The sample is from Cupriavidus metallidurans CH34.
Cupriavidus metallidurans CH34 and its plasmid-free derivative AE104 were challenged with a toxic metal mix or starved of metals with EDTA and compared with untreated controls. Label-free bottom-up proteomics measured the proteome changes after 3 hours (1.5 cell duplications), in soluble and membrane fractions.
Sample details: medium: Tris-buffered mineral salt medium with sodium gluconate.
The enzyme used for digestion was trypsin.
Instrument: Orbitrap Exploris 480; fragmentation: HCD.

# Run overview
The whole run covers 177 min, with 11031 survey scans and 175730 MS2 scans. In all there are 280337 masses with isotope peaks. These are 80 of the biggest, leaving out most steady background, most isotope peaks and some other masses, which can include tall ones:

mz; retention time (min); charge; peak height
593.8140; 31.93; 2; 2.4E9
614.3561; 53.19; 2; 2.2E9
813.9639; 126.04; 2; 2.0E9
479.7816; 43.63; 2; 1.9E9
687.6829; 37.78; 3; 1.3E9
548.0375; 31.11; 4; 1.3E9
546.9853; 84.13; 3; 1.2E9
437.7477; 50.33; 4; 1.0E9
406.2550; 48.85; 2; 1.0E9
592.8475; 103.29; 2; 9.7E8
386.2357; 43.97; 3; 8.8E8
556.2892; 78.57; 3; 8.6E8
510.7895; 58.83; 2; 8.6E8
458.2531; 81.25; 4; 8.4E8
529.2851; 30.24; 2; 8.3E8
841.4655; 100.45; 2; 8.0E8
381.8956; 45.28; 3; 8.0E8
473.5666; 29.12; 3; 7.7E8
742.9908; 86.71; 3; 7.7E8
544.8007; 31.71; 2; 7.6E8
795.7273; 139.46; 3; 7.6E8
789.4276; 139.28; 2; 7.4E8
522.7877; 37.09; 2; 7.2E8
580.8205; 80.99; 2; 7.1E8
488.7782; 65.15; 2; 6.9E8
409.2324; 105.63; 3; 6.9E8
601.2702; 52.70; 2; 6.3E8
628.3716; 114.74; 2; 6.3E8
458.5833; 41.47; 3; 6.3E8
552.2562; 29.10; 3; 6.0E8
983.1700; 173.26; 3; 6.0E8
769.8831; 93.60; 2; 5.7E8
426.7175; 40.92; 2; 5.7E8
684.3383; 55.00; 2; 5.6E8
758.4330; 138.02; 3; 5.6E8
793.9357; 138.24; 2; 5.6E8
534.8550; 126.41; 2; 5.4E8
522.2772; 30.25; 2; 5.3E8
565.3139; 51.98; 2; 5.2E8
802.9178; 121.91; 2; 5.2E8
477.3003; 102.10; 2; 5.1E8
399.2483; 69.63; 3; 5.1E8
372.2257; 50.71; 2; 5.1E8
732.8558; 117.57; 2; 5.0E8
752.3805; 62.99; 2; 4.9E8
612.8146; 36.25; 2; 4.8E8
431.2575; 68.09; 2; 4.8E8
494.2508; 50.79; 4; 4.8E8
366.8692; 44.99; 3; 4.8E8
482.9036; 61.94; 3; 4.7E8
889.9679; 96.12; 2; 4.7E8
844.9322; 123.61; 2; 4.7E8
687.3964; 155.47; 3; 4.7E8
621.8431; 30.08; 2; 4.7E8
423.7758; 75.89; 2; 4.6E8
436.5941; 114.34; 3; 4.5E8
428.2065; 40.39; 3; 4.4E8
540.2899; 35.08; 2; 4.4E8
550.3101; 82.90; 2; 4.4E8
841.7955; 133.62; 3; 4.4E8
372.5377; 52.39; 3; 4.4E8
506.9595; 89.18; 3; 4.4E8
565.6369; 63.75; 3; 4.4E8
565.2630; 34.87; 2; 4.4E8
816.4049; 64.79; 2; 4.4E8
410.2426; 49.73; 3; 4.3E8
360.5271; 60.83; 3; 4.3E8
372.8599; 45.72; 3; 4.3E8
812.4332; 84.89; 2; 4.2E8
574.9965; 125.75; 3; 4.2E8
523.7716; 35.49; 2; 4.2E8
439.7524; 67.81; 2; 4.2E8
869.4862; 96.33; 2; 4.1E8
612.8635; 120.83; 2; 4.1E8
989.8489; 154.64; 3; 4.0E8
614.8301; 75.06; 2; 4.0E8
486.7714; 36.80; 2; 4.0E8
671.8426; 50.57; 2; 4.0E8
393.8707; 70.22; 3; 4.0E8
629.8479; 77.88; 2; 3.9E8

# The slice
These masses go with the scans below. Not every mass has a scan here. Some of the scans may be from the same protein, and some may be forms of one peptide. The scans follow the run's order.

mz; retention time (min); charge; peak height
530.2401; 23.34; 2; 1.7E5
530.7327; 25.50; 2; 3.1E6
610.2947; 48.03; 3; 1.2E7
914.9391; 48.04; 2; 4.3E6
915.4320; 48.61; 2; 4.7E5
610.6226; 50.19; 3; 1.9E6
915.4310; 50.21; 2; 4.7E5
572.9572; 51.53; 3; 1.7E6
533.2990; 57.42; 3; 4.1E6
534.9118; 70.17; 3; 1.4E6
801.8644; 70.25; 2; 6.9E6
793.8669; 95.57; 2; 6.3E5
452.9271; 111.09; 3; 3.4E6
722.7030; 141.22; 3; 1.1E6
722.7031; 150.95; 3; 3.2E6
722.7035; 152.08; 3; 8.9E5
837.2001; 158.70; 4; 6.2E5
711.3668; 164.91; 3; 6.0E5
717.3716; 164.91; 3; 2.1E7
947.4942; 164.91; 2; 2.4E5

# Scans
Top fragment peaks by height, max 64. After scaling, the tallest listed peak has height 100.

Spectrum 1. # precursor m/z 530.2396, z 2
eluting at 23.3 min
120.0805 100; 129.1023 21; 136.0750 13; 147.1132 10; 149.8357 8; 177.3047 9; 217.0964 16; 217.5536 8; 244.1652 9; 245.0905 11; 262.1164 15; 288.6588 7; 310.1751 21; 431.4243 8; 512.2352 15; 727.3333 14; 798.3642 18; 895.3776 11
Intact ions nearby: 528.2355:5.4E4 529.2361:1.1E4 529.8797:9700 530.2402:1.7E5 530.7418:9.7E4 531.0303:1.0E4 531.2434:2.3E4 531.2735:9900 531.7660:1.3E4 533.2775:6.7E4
Ions assigned:
147.1132	y(1) +K
310.1751	y(2) +Y
512.2352	y(4) +SD
727.3333	y(6) +SQ
798.3642	y(7) +A
262.1164	b(2) +FN
129.1023	y(1)-H2O
895.3776	y(8)-NH3
245.0905	b(2)-NH3
120.0805	F immonium
136.0750	Y immonium
Proposed peptide: FNASQSDYK - 0.99

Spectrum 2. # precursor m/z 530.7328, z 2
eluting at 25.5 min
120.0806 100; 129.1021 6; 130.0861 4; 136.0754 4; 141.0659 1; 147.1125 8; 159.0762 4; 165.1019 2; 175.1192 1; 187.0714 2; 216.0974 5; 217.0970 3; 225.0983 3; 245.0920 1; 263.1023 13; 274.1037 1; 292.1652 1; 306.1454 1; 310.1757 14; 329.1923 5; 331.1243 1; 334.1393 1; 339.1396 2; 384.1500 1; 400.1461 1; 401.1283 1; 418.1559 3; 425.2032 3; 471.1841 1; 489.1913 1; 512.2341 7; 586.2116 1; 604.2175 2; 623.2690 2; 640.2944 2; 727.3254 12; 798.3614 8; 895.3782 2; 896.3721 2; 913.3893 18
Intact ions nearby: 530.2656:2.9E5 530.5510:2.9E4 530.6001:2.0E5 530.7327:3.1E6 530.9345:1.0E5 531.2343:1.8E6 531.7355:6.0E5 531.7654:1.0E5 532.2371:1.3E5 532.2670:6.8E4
Against scan 1, this peptide measures about 0.99 Da heavier. The peaks in common include that scan's y(1), y(2), y(4), y(6) and y(7). Shifted by that mass: that scan's b(2) to 263.1023.
Ions assigned:
147.1125	y(1) +K
310.1757	y(2) +Y
425.2032	y(3) +D
512.2341	y(4) +S
640.2944	y(5) +Q
727.3254	y(6) +S
798.3614	y(7) +A
913.3893	y(8) +N[+0.9840]
263.1023	b(2) +FN[+0.9840]
334.1393	b(3) +A
129.1021	y(1)-H2O
130.0861	y(1)-NH3
292.1652	y(2)-H2O
623.2690	y(5)-NH3
895.3782	y(8)-H2O
245.0920	b(2)-H2O
306.1454	a(3)
141.0659	int(AS-H2O)
159.0762	int(AS)
187.0714	int(N[+0.9840]A)
216.0974	int(SQ)
274.1037	int(N[+0.9840]AS)
331.1243	int(QSD)
418.1559	int(SQSD)
120.0806	F immonium
136.0754	Y immonium
Proposed peptide: FN[+0.9840]ASQSDYK - 0.99

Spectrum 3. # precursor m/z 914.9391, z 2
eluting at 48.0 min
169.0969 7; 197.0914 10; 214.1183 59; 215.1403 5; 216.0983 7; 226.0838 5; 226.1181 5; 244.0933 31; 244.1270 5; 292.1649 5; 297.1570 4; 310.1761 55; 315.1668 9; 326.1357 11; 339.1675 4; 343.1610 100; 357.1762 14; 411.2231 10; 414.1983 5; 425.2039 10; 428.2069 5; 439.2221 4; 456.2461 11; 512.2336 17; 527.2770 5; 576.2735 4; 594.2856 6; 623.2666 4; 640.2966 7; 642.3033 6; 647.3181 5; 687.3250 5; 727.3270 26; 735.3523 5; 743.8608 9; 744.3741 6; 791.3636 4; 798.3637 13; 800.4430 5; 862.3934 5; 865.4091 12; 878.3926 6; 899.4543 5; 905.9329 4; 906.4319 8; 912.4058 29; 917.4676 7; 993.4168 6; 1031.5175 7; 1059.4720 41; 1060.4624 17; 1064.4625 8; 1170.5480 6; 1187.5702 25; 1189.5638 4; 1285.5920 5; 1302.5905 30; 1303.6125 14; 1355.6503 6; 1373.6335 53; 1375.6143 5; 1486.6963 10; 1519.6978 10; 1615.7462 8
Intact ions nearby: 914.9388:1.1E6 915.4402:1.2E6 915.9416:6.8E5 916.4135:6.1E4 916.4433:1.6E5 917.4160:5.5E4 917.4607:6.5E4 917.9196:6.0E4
Compared with scan 1, this peptide measures about 769.40 Da heavier. The peaks in common include scan 1's y(2), y(4), y(6) and y(7). Shifted by that mass: scan 1's b(2) to 1031.5175 (b(9) here).
Ions assigned:
310.1761	y(2) +YK
425.2039	y(3) +D
512.2336	y(4) +S
640.2966	y(5) +Q
727.3270	y(6) +S
798.3637	y(7) +A
912.4058	y(8) +N
1059.4720	y(9) +F
1187.5702	y(10) +K
594.2856	y(10)^2+
1302.5905	y(11) +D
1373.6335	y(12) +A
687.3250	y(12)^2+
1486.6963	y(13) +I
743.8608	y(13)^2+
1615.7462	y(14) +E
865.4091	y(15)^2+ +N
214.1183	b(2) +VN
343.1610	b(3) +E
456.2461	b(4) +I
527.2770	b(5) +A
642.3033	b(6) +D
917.4676	b(8) +KF
1031.5175	b(9) +N
1189.5638	b(11) +AS
1519.6978	b(14) +QSD
292.1649	y(2)-H2O
623.2666	y(5)-NH3
1170.5480	y(10)-NH3
735.3523	y(13)-NH3^2+
197.0914	b(2)-NH3
326.1357	b(3)-NH3
439.2221	b(4)-NH3
899.4543	b(8)-H2O
315.1668	a(3)
905.9329	precursor-H2O^2+
906.4319	precursor-NH3^2+
216.0983	int(SQ)
226.0838	int(NE-H2O)
244.0933	int(NE)
244.1270	int(DK)
339.1675	int(NEI-H2O)
357.1762	int(NEI)
Proposed peptide: VNEIADKFNASQSDYK - 0.99

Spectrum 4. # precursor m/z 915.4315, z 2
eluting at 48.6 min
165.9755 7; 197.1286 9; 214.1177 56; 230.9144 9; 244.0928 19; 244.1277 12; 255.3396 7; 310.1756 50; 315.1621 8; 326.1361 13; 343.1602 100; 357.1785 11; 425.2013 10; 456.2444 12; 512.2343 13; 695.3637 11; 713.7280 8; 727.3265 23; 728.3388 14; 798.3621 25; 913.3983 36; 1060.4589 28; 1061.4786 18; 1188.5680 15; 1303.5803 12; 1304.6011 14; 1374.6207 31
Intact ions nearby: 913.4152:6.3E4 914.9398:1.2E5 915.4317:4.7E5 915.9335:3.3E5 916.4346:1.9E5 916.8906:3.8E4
Compared with scan 3, the neutral mass is about 0.98 Da heavier. Recurring here: that scan's b(2), b(3), b(4), y(2), y(3), y(4), y(6) and y(7). Moved by the same mass: that scan's y(8) to 913.3983, y(9) to 1060.4589, y(11) to 1303.5803, y(12) to 1374.6207.
Ions assigned:
310.1756	y(2) +YK
425.2013	y(3) +D
512.2343	y(4) +S
727.3265	y(6) +SQ
798.3621	y(7) +A
913.3983	y(8) +N[+0.9840]
1060.4589	y(9) +F
1303.5803	y(11) +DK
1374.6207	y(12) +A
214.1177	b(2) +VN
343.1602	b(3) +E
456.2444	b(4) +I
326.1361	b(3)-NH3
315.1621	a(3)
244.0928	int(NE)
244.1277	int(DK)
357.1785	int(NEI)
Proposed peptide: VNEIADKFN[+0.9840]ASQSDYK - 0.99

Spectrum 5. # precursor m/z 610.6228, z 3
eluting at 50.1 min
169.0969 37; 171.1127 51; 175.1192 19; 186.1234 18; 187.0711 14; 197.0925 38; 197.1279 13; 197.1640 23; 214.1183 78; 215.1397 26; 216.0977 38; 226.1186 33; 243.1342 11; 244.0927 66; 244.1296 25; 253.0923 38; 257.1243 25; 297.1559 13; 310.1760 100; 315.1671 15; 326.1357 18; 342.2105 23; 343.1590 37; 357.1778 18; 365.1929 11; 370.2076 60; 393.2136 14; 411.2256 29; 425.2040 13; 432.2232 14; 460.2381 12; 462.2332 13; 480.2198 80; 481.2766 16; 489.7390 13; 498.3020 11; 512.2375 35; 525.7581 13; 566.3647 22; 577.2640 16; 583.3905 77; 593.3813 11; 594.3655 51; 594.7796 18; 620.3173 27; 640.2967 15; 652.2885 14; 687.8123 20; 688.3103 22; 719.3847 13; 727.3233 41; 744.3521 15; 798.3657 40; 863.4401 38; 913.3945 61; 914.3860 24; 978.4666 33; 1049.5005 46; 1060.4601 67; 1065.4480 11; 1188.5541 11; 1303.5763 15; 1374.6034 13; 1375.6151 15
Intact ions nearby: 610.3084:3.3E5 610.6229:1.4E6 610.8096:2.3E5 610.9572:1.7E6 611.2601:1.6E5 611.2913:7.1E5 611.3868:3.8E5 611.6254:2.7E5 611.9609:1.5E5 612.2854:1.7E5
Same neutral mass as scan 4, in a different charge state, but 2 min later. Shared peaks include that scan's y(3), y(4), y(6), y(7), y(8), y(9), y(11) and y(12).
Ions assigned:
310.1760	y(2) +YK
425.2040	y(3) +D
512.2375	y(4) +S
640.2967	y(5) +Q
727.3233	y(6) +S
798.3657	y(7) +A
913.3945	y(8) +N[+0.9840]
1060.4601	y(9) +F
1188.5541	y(10) +K
594.7796	y(10)^2+
1303.5763	y(11) +D
652.2885	y(11)^2+
1374.6034	y(12) +A
687.8123	y(12)^2+
744.3521	y(13)^2+ +I
214.1183	b(2) +VN
343.1590	b(3) +E
197.0925	b(2)-NH3
326.1357	b(3)-NH3
186.1234	a(2)
315.1671	a(3)
357.1778	int(NEI)
462.2332	int(ADKF)
688.3103	y(12)^2+ 13C
1375.6151	y(12) 13C
Proposed peptide: VNEIADKFN[+0.9840]ASQSDYK - 0.99

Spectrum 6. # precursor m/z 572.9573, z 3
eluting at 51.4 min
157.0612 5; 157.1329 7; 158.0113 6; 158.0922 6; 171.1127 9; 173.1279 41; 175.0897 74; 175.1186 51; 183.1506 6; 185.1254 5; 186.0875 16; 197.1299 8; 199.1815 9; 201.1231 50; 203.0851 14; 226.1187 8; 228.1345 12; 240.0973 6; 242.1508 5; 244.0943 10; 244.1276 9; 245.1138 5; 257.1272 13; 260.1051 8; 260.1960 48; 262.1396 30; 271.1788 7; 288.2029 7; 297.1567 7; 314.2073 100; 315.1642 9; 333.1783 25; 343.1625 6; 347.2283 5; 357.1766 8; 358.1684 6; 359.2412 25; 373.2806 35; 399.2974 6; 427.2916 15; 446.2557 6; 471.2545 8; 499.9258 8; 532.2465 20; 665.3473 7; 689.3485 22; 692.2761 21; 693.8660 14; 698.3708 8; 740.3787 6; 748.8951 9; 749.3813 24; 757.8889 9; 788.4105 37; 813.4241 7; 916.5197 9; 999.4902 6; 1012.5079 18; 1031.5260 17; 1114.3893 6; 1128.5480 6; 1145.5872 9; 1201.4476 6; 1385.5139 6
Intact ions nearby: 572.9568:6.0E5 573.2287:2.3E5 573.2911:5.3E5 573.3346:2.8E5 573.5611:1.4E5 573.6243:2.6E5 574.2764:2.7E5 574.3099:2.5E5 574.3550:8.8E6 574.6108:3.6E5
Ions assigned:
262.1396	y(2) +DK
333.1783	y(3) +A
446.2557	y(4) +I
689.3485	y(6) +NE
788.4105	y(7) +V
916.5197	y(8) +K
1031.5260	y(9) +D
1145.5872	y(10) +N
665.3473	y(12)^2+ +AL
693.8660	y(13)^2+ +G
757.8889	y(14)^2+ +Q
203.0851	b(2) +AM
244.1276	y(2)-H2O
245.1138	y(2)-NH3
315.1642	y(3)-H2O
1128.5480	y(10)-NH3
748.8951	y(14)-H2O^2+
749.3813	y(14)-NH3^2+
175.0897	a(2)
242.1508	int(GAL)
343.1625	int(LND)
357.1766	int(NEI)
471.2545	int(LNDK)
Proposed peptide: AMQGALNDKVNEIADK - 0.99

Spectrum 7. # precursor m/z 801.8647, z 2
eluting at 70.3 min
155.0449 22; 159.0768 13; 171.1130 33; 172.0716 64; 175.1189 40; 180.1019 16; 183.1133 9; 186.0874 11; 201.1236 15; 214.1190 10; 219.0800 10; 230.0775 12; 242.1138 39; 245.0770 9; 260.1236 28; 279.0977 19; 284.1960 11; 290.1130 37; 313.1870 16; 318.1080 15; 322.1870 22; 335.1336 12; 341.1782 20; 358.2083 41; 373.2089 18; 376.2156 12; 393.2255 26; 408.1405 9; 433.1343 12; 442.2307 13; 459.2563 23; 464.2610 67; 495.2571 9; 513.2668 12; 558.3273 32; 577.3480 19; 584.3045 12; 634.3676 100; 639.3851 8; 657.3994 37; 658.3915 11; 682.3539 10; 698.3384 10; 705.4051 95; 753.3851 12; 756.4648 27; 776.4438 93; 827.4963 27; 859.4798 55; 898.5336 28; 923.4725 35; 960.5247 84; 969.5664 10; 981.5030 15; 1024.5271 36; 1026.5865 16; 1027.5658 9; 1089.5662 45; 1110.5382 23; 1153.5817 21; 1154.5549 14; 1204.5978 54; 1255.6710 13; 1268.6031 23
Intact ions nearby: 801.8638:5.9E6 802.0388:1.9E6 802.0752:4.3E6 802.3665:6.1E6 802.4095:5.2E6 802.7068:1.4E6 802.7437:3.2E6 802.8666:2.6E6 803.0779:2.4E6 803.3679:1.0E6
Ions assigned:
175.1189	y(1) +R
322.1870	y(2) +F
393.2255	y(3) +A
464.2610	y(4) +A
577.3480	y(5) +I
634.3676	y(6) +G
705.4051	y(7) +A
776.4438	y(8) +A
923.4725	y(9) +M[+15.9949]
1024.5271	y(10) +T
1153.5817	y(11) +E
1268.6031	y(12) +D
172.0716	b(2) +GN
335.1336	b(3) +Y
859.4798	y(9)-CH4SO
960.5247	y(10)-CH4SO
1089.5662	y(11)-CH4SO
1204.5978	y(12)-CH4SO
155.0449	b(2)-NH3
318.1080	b(3)-NH3
433.1343	b(4)-NH3
219.0800	int(M[+15.9949]A)
245.0770	int(DE)
279.0977	int(YD)
313.1870	int(AAGI)
408.1405	int(YDE)
Proposed peptide: GNYDETM[+15.9949]AAGIAAFR - 0.99
Probably co-isolated: VALM[+15.9949]ASSEGGM[+15.9949]DIEEVAAHTPEK [z=3] - b(2) 171.1130, b(3) 284.1960, y(3) 373.2089, y(6) 682.3539, y(7) 753.3851, y(9) 981.5030, y(10) 1110.5382

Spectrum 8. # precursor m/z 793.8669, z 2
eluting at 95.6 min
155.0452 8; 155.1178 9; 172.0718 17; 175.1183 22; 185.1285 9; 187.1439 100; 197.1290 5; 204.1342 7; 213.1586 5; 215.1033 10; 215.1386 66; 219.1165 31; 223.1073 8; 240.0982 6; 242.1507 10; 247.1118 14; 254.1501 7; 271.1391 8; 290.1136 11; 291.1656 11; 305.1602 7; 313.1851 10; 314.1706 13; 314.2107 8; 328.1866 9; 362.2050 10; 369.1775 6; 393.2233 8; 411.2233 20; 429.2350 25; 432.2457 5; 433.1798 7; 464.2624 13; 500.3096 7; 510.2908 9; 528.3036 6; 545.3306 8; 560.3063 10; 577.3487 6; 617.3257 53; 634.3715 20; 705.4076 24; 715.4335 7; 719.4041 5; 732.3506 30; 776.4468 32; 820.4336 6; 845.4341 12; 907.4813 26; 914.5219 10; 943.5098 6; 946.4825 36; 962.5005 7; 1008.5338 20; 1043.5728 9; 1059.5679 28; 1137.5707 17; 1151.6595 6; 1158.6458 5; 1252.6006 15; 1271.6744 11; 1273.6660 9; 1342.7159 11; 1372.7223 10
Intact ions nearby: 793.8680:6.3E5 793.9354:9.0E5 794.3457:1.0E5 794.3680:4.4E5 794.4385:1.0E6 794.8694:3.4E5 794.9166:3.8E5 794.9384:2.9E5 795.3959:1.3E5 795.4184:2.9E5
Relative to scan 7, this peptide measures about 16.00 Da lighter. Shared peaks include that scan's b(2), y(1), y(3), y(4), y(5), y(6), y(7) and y(8). Moved by the same mass: that scan's y(9) to 907.4813, y(10) to 1008.5338, y(11) to 1137.5707, y(12) to 1252.6006.
Ions assigned:
175.1183	y(1) +R
393.2233	y(3) +AF
464.2624	y(4) +A
577.3487	y(5) +I
634.3715	y(6) +G
705.4076	y(7) +A
776.4468	y(8) +A
907.4813	y(9) +M
1008.5338	y(10) +T
1137.5707	y(11) +E
1252.6006	y(12) +D
172.0718	b(2) +GN
305.1602	y(2)-NH3
155.0452	b(2)-NH3
242.1507	int(AGI)
313.1851	int(AAGI)
Proposed peptide: GNYDETMAAGIAAFR - 0.99
Probably co-isolated: TIVDVITIDGPTASGK [z=2] - y(2) 204.1342, b(2) 215.1386, y(3) 291.1656, b(3) 314.2107, y(4) 362.2050, b(4) 429.2350, b(5) 528.3036, y(6) 560.3063, y(7) 617.3257, y(8) 732.3506, y(9) 845.4341, y(10) 946.4825, y(11) 1059.5679, y(12) 1158.6458, y(13) 1273.6660

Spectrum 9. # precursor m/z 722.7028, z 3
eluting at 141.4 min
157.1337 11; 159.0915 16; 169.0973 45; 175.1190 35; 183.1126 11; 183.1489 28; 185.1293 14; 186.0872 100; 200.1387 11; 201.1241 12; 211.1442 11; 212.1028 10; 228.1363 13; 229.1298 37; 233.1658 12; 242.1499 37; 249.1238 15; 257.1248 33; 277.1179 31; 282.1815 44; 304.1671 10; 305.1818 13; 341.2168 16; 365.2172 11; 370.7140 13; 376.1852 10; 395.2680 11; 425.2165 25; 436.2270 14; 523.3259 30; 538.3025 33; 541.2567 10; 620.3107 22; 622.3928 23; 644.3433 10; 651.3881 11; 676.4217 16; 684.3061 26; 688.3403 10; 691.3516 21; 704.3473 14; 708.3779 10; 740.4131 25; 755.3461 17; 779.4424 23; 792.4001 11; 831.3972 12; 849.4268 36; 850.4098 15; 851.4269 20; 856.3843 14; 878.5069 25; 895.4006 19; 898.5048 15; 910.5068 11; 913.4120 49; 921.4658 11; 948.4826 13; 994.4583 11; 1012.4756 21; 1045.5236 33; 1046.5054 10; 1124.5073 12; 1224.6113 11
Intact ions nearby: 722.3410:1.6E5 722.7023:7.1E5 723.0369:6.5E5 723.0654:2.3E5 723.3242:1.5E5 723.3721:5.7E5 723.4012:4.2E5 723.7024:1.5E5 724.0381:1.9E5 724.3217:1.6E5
Ions assigned:
305.1818	y(3) +SAK
436.2270	y(4) +M
684.3061	y(6) +TM[+15.9949]
755.3461	y(7) +A
856.3843	y(8) +T
913.4120	y(9) +G
1012.4756	y(10) +V
186.0872	b(3) +AGG
257.1248	b(4) +A
425.2165	b(6) +PA
538.3025	b(7) +I
651.3881	b(8) +L
779.4424	b(9) +Q
878.5069	b(10) +V
200.1387	y(2)-H2O
201.1241	y(2)-NH3
620.3107	y(6)-CH4SO
895.4006	y(9)-H2O
948.4826	y(10)-CH4SO
994.4583	y(10)-H2O
1124.5073	y(11)-NH3
229.1298	a(4)
282.1815	int(PAI)
341.2168	int(LQV)
376.1852	int(VFE)
395.2680	int(PAIL)
523.3259	int(PAILQ)
622.3928	int(PAILQV)
Proposed peptide: AGGAPAILQVFEVGTATM[+15.9949]MSAK - 0.95

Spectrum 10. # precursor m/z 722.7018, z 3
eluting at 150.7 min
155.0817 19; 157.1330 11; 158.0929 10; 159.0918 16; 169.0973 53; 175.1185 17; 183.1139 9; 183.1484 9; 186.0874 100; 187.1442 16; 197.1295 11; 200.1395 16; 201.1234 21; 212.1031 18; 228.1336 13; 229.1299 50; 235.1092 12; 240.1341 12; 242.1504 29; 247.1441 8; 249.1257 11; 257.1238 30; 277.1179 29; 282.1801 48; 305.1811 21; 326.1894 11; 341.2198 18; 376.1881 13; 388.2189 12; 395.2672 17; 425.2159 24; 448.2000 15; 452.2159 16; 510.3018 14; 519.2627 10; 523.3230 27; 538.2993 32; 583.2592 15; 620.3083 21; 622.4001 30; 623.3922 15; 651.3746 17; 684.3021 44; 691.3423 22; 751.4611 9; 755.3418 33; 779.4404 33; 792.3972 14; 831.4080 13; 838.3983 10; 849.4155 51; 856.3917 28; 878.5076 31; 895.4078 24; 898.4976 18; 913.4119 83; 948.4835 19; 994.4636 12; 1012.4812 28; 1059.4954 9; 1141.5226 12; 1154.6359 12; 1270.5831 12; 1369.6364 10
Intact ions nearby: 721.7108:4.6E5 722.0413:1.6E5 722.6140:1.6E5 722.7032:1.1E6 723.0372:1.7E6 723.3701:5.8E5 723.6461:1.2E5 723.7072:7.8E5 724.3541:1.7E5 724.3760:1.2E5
Same precursor as scan 9, but 9 min later. A modification may sit on another residue here, which would move the fragments between the two sites. Shared peaks include scan 9's b(9), b(10), y(3), y(6), y(7), y(8), y(9) and y(10).
Ions assigned:
305.1811	y(3) +SAK
452.2159	y(4) +M[+15.9949]
583.2592	y(5) +M
684.3021	y(6) +T
755.3418	y(7) +A
856.3917	y(8) +T
913.4119	y(9) +G
1012.4812	y(10) +V
1141.5226	y(11) +E
186.0874	b(3) +AGG
257.1238	b(4) +A
425.2159	b(6) +PA
538.2993	b(7) +I
651.3746	b(8) +L
779.4404	b(9) +Q
878.5076	b(10) +V
200.1395	y(2)-H2O
201.1234	y(2)-NH3
388.2189	y(4)-CH4SO
519.2627	y(5)-CH4SO
620.3083	y(6)-CH4SO
691.3423	y(7)-CH4SO
792.3972	y(8)-CH4SO
849.4155	y(9)-CH4SO
895.4078	y(9)-H2O
448.2000	y(9)-H2O^2+
948.4835	y(10)-CH4SO
994.4636	y(10)-H2O
1270.5831	y(12)-H2O
1369.6364	y(13)-H2O
158.0929	a(3)
229.1299	a(4)
510.3018	a(7)
623.3922	a(8)
169.0973	int(AP)
228.1336	int(QV)
240.1341	int(APA)
242.1504	int(LQ)
247.1441	int(VF)
249.1257	int(FE-CO)
277.1179	int(FE)
282.1801	int(PAI)
341.2198	int(LQV)
376.1881	int(VFE)
395.2672	int(PAIL)
523.3230	int(PAILQ)
Proposed peptide: AGGAPAILQVFEVGTATMM[+15.9949]SAK - 0.95

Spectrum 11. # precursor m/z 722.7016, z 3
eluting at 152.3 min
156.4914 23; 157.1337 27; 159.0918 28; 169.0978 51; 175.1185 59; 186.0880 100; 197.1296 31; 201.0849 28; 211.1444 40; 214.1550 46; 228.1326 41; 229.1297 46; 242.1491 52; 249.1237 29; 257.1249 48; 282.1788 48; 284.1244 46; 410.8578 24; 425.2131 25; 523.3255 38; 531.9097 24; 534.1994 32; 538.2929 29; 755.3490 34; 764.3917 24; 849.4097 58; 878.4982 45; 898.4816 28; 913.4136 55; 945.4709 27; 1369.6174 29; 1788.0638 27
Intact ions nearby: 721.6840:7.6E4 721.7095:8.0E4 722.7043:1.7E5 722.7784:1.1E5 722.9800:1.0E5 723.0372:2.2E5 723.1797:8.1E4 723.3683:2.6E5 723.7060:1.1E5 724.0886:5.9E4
Ions assigned:
755.3490	y(7)
913.4136	y(9) +GT
186.0880	b(3) +AGG
257.1249	b(4) +A
425.2131	b(6) +PA
538.2929	b(7) +I
878.4982	b(10) +LQV
849.4097	y(9)-CH4SO
229.1297	a(4)
523.3255	int(PAILQ)
Proposed peptide: AGGAPAILQVFEVGTATM[+15.9949]MSAK - 0.50; or AGGAPAILQVFEVGTATMM[+15.9949]SAK - 0.40
The doubt is over which residue is modified.

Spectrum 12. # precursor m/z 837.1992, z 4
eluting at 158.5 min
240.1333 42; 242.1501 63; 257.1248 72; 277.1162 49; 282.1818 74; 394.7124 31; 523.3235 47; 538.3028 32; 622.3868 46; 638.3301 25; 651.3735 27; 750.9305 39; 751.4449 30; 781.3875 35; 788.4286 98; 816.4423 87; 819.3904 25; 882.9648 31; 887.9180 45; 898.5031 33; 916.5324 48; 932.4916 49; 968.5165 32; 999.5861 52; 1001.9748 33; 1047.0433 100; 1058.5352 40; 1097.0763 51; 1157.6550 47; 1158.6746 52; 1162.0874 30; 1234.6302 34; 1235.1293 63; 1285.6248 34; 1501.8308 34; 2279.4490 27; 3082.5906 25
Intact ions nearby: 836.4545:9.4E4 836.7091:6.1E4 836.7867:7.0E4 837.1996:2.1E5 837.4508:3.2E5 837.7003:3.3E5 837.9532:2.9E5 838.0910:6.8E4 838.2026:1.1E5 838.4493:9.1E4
Ions assigned:
788.4286	y(7)
394.7124	y(7)^2+
916.5324	y(8) +K
1157.6550	y(11) +GAI
750.9305	y(14)^2+ +SAK[+57.0215]
816.4423	y(15)^2+ +M
932.4916	y(17)^2+ +TM
1047.0433	y(20)^2+ +GTA
1234.6302	y(23)^2+ +FEV
257.1248	b(4)
538.3028	b(7) +PAI
651.3735	b(8) +L
898.5031	y(8)-H2O
240.1333	int(APA)
242.1501	int(GAI)
282.1818	int(PAI)
523.3235	int(PAILQ)
622.3868	int(PAILQV)
1235.1293	y(23)^2+ 13C
Proposed peptide: AGGAPAILQVFEVGTATMMSAK[+57.0215]GAIKPVSQVMK - 0.35

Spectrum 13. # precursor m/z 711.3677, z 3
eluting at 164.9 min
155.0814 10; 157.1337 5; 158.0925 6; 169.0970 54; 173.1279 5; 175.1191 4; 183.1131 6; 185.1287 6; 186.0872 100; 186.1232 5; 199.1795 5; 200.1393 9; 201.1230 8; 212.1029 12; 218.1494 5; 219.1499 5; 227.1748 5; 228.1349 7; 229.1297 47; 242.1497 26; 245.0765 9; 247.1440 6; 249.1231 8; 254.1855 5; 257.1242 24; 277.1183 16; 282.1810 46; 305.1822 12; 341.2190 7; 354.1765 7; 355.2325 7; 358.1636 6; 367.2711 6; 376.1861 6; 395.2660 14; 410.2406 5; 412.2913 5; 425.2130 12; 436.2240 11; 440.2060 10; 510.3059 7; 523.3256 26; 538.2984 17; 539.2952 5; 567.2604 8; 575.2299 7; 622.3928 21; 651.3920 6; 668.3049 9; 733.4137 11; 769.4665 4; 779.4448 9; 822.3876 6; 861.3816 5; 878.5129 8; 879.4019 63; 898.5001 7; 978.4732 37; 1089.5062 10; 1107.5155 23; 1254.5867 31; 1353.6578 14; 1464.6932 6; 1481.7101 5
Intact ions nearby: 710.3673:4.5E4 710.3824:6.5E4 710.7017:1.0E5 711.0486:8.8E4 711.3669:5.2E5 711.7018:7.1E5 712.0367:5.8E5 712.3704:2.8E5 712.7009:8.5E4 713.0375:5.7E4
Relative to scan 10, this peptide measures about 34.00 Da lighter. The peaks in common include scan 10's b(3), b(4), b(6), b(7), b(9), b(10) and y(3). Moved by the same mass: scan 10's y(8) to 822.3876, y(9) to 879.4019, y(10) to 978.4732, y(11) to 1107.5155.
Ions assigned:
218.1494	y(2) +AK
305.1822	y(3) +S
436.2240	y(4) +M
567.2604	y(5) +M
668.3049	y(6) +T
822.3876	y(8) +T[-18.0106]A
879.4019	y(9) +G
440.2060	y(9)^2+
978.4732	y(10) +V
1107.5155	y(11) +E
1254.5867	y(12) +F
1353.6578	y(13) +V
1481.7101	y(14) +Q
186.0872	b(3) +AGG
257.1242	b(4) +A
354.1765	b(5) +P
425.2130	b(6) +A
538.2984	b(7) +I
779.4448	b(9) +LQ
878.5129	b(10) +V
200.1393	y(2)-H2O
201.1230	y(2)-NH3
1089.5062	y(11)-H2O
1464.6932	y(14)-NH3
158.0925	a(3)
229.1297	a(4)
510.3059	a(7)
155.0814	int(T[-18.0106]A)
157.1337	int(AI-CO)
169.0970	int(AP)
185.1287	int(AI)
199.1795	int(IL-CO)
212.1029	int(GT[-18.0106]A)
219.1499	int(VF-CO)
227.1748	int(IL)
228.1349	int(QV)
242.1497	int(LQ)
247.1440	int(VF)
249.1231	int(FE-CO)
277.1183	int(FE)
282.1810	int(PAI)
341.2190	int(LQV)
355.2325	int(ILQ)
376.1861	int(VFE)
395.2660	int(PAIL)
523.3256	int(PAILQ)
622.3928	int(PAILQV)
Proposed peptide: AGGAPAILQVFEVGT[-18.0106]ATMMSAK - 0.80; or AGGAPAILQVFEVGTAT[-18.0106]MMSAK - 0.05
The doubt is over which residue is modified.

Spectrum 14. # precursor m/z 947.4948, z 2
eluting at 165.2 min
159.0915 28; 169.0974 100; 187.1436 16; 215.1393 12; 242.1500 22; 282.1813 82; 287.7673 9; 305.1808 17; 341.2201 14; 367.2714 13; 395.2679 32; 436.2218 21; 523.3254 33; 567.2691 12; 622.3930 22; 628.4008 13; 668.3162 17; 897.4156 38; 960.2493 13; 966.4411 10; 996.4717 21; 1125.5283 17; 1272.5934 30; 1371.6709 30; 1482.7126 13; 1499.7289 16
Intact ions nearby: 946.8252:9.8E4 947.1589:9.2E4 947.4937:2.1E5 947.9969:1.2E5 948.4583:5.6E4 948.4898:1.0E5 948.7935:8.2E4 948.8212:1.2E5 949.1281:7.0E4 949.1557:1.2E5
Ions assigned:
305.1808	y(3) +SAK
436.2218	y(4) +M
567.2691	y(5) +M
668.3162	y(6) +T
897.4156	y(9) +GTA
996.4717	y(10) +V
1125.5283	y(11) +E
1272.5934	y(12) +F
1371.6709	y(13) +V
1499.7289	y(14) +Q
169.0974	b(2) +PA
282.1813	b(3) +I
395.2679	b(4) +L
523.3254	b(5) +Q
622.3930	b(6) +V
1482.7126	y(14)-NH3
367.2714	a(4)
242.1500	int(LQ)
341.2201	int(LQV)
Proposed peptide: PAILQVFEVGTATMMSAK - 0.99

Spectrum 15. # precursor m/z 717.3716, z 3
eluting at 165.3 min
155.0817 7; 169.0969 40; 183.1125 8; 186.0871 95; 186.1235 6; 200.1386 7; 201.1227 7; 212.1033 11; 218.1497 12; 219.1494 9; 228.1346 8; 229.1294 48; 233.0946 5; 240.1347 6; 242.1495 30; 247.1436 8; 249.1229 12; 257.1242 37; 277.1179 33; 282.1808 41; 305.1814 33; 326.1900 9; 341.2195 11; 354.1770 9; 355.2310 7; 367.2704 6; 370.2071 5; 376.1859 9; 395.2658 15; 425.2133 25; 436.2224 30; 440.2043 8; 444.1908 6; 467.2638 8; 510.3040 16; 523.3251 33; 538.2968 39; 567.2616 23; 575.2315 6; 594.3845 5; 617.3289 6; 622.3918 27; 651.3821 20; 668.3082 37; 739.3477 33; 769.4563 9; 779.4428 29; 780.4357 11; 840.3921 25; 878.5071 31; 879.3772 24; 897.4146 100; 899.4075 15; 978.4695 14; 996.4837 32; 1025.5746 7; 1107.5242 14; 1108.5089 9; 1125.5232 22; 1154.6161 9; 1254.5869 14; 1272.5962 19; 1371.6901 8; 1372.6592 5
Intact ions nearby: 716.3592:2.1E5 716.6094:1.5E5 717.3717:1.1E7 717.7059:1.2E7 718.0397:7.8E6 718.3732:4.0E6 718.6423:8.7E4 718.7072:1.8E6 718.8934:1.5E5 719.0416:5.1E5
Compared with scan 10, the neutral mass is about 15.99 Da lighter. The peaks in common include that scan's b(3), b(4), b(6), b(7), b(8), b(9), b(10) and y(3). Shifted by that mass: that scan's y(4) to 436.2224, y(5) to 567.2616, y(6) to 668.3082, y(7) to 739.3477, y(8) to 840.3921.
Ions assigned:
218.1497	y(2) +AK
305.1814	y(3) +S
436.2224	y(4) +M
567.2616	y(5) +M
668.3082	y(6) +T
739.3477	y(7) +A
840.3921	y(8) +T
897.4146	y(9) +G
996.4837	y(10) +V
1125.5232	y(11) +E
1272.5962	y(12) +F
186.0871	b(3) +AGG
257.1242	b(4) +A
354.1770	b(5) +P
425.2133	b(6) +A
538.2968	b(7) +I
651.3821	b(8) +L
779.4428	b(9) +Q
878.5071	b(10) +V
1025.5746	b(11) +F
1154.6161	b(12) +E
200.1386	y(2)-H2O
201.1227	y(2)-NH3
440.2043	y(9)-H2O^2+
978.4695	y(10)-H2O
1107.5242	y(11)-H2O
1108.5089	y(11)-NH3
1254.5869	y(12)-H2O
229.1294	a(4)
510.3040	a(7)
169.0969	int(AP)
219.1494	int(VF-CO)
228.1346	int(QV)
233.0946	int(TM)
240.1347	int(APA)
242.1495	int(LQ)
247.1436	int(VF)
249.1229	int(FE-CO)
277.1179	int(FE)
282.1808	int(PAI)
341.2195	int(LQV)
355.2310	int(ILQ)
376.1859	int(VFE)
395.2658	int(PAIL)
523.3251	int(PAILQ)
622.3918	int(PAILQV)
Proposed peptide: AGGAPAILQVFEVGTATMMSAK - 0.99

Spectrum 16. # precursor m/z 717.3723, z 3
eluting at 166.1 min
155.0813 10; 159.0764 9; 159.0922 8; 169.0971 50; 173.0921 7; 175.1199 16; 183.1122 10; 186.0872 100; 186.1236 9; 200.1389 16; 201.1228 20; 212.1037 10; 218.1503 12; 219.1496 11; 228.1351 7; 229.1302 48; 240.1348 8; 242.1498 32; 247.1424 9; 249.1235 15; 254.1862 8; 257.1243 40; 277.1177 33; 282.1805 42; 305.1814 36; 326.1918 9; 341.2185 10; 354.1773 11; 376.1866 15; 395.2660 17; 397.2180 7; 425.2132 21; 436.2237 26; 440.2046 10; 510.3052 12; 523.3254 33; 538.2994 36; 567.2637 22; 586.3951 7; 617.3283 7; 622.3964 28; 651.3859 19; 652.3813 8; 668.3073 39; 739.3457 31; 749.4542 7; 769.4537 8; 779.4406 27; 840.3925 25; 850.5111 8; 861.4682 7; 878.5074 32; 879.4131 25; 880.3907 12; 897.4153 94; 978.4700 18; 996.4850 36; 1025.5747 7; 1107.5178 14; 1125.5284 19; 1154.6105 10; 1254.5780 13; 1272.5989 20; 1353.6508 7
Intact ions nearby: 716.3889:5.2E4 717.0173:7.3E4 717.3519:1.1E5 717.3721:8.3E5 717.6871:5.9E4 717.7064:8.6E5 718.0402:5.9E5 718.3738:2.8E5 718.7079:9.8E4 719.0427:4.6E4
Same precursor as scan 15. Recurring here: that scan's y(5), y(6), y(7), y(8), y(9), y(10), y(11) and y(12).
Ions assigned:
218.1503	y(2) +AK
305.1814	y(3) +S
436.2237	y(4) +M
567.2637	y(5) +M
668.3073	y(6) +T
739.3457	y(7) +A
840.3925	y(8) +T
897.4153	y(9) +G
996.4850	y(10) +V
1125.5284	y(11) +E
1272.5989	y(12) +F
186.0872	b(3) +AGG
257.1243	b(4) +A
354.1773	b(5) +P
425.2132	b(6) +A
538.2994	b(7) +I
651.3859	b(8) +L
779.4406	b(9) +Q
878.5074	b(10) +V
1025.5747	b(11) +F
1154.6105	b(12) +E
200.1389	y(2)-H2O
201.1228	y(2)-NH3
879.4131	y(9)-H2O
880.3907	y(9)-NH3
440.2046	y(9)-H2O^2+
978.4700	y(10)-H2O
1107.5178	y(11)-H2O
1254.5780	y(12)-H2O
1353.6508	y(13)-H2O
229.1302	a(4)
397.2180	a(6)
510.3052	a(7)
850.5111	a(10)
155.0813	int(TA-H2O)
159.0764	int(GT)
169.0971	int(AP)
173.0921	int(TA)
219.1496	int(VF-CO)
228.1351	int(QV)
240.1348	int(APA)
242.1498	int(LQ)
247.1424	int(VF)
249.1235	int(FE-CO)
277.1177	int(FE)
282.1805	int(PAI)
341.2185	int(LQV)
376.1866	int(VFE)
395.2660	int(PAIL)
523.3254	int(PAILQ)
622.3964	int(PAILQV)
Proposed peptide: AGGAPAILQVFEVGTATMMSAK - 0.99

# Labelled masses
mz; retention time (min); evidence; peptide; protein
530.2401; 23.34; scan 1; FNASQSDYK; ugpB
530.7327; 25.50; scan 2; FN[+0.9840]ASQSDYK; ugpB
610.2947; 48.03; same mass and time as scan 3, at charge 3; VNEIADKFNASQSDYK; ugpB
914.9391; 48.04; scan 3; VNEIADKFNASQSDYK; ugpB
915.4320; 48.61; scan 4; VNEIADKFN[+0.9840]ASQSDYK; ugpB
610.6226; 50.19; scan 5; VNEIADKFN[+0.9840]ASQSDYK; ugpB
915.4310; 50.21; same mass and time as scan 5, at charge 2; VNEIADKFN[+0.9840]ASQSDYK; ugpB
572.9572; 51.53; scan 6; AMQGALNDKVNEIADK; ugpB
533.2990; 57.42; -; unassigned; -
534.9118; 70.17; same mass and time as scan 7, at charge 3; GNYDETM[+15.9949]AAGIAAFR; ugpB
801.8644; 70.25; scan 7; GNYDETM[+15.9949]AAGIAAFR; ugpB
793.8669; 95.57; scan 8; GNYDETMAAGIAAFR; ugpB
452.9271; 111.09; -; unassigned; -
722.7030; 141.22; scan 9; AGGAPAILQVFEVGTATM[+15.9949]MSAK; ugpB
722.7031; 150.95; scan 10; AGGAPAILQVFEVGTATMM[+15.9949]SAK; ugpB
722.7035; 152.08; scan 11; AGGAPAILQVFEVGTATM[+15.9949]MSAK (site uncertain); ugpB
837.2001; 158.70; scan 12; AGGAPAILQVFEVGTATMMSAK[+57.0215]GAIKPVSQVMK (only a guess); ugpB, if the peptide is right
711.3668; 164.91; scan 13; AGGAPAILQVFEVGT[-18.0106]ATMMSAK (site uncertain); ugpB
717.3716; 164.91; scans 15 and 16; AGGAPAILQVFEVGTATMMSAK; ugpB
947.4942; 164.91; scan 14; PAILQVFEVGTATMMSAK; ugpB

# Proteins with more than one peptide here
- Scans 1, 2, 3, 4, 5, 6, 7, 8, 9, 10, 11, 13, 14, 15 and 16: 6 peptides of sn-glycerol-3-phosphate-binding periplasmic protein UgpB (ugpB, Q1LLP2). These scans cover residues 33-57 and 64-100 of its 436 residues. Scan 12 may belong here too.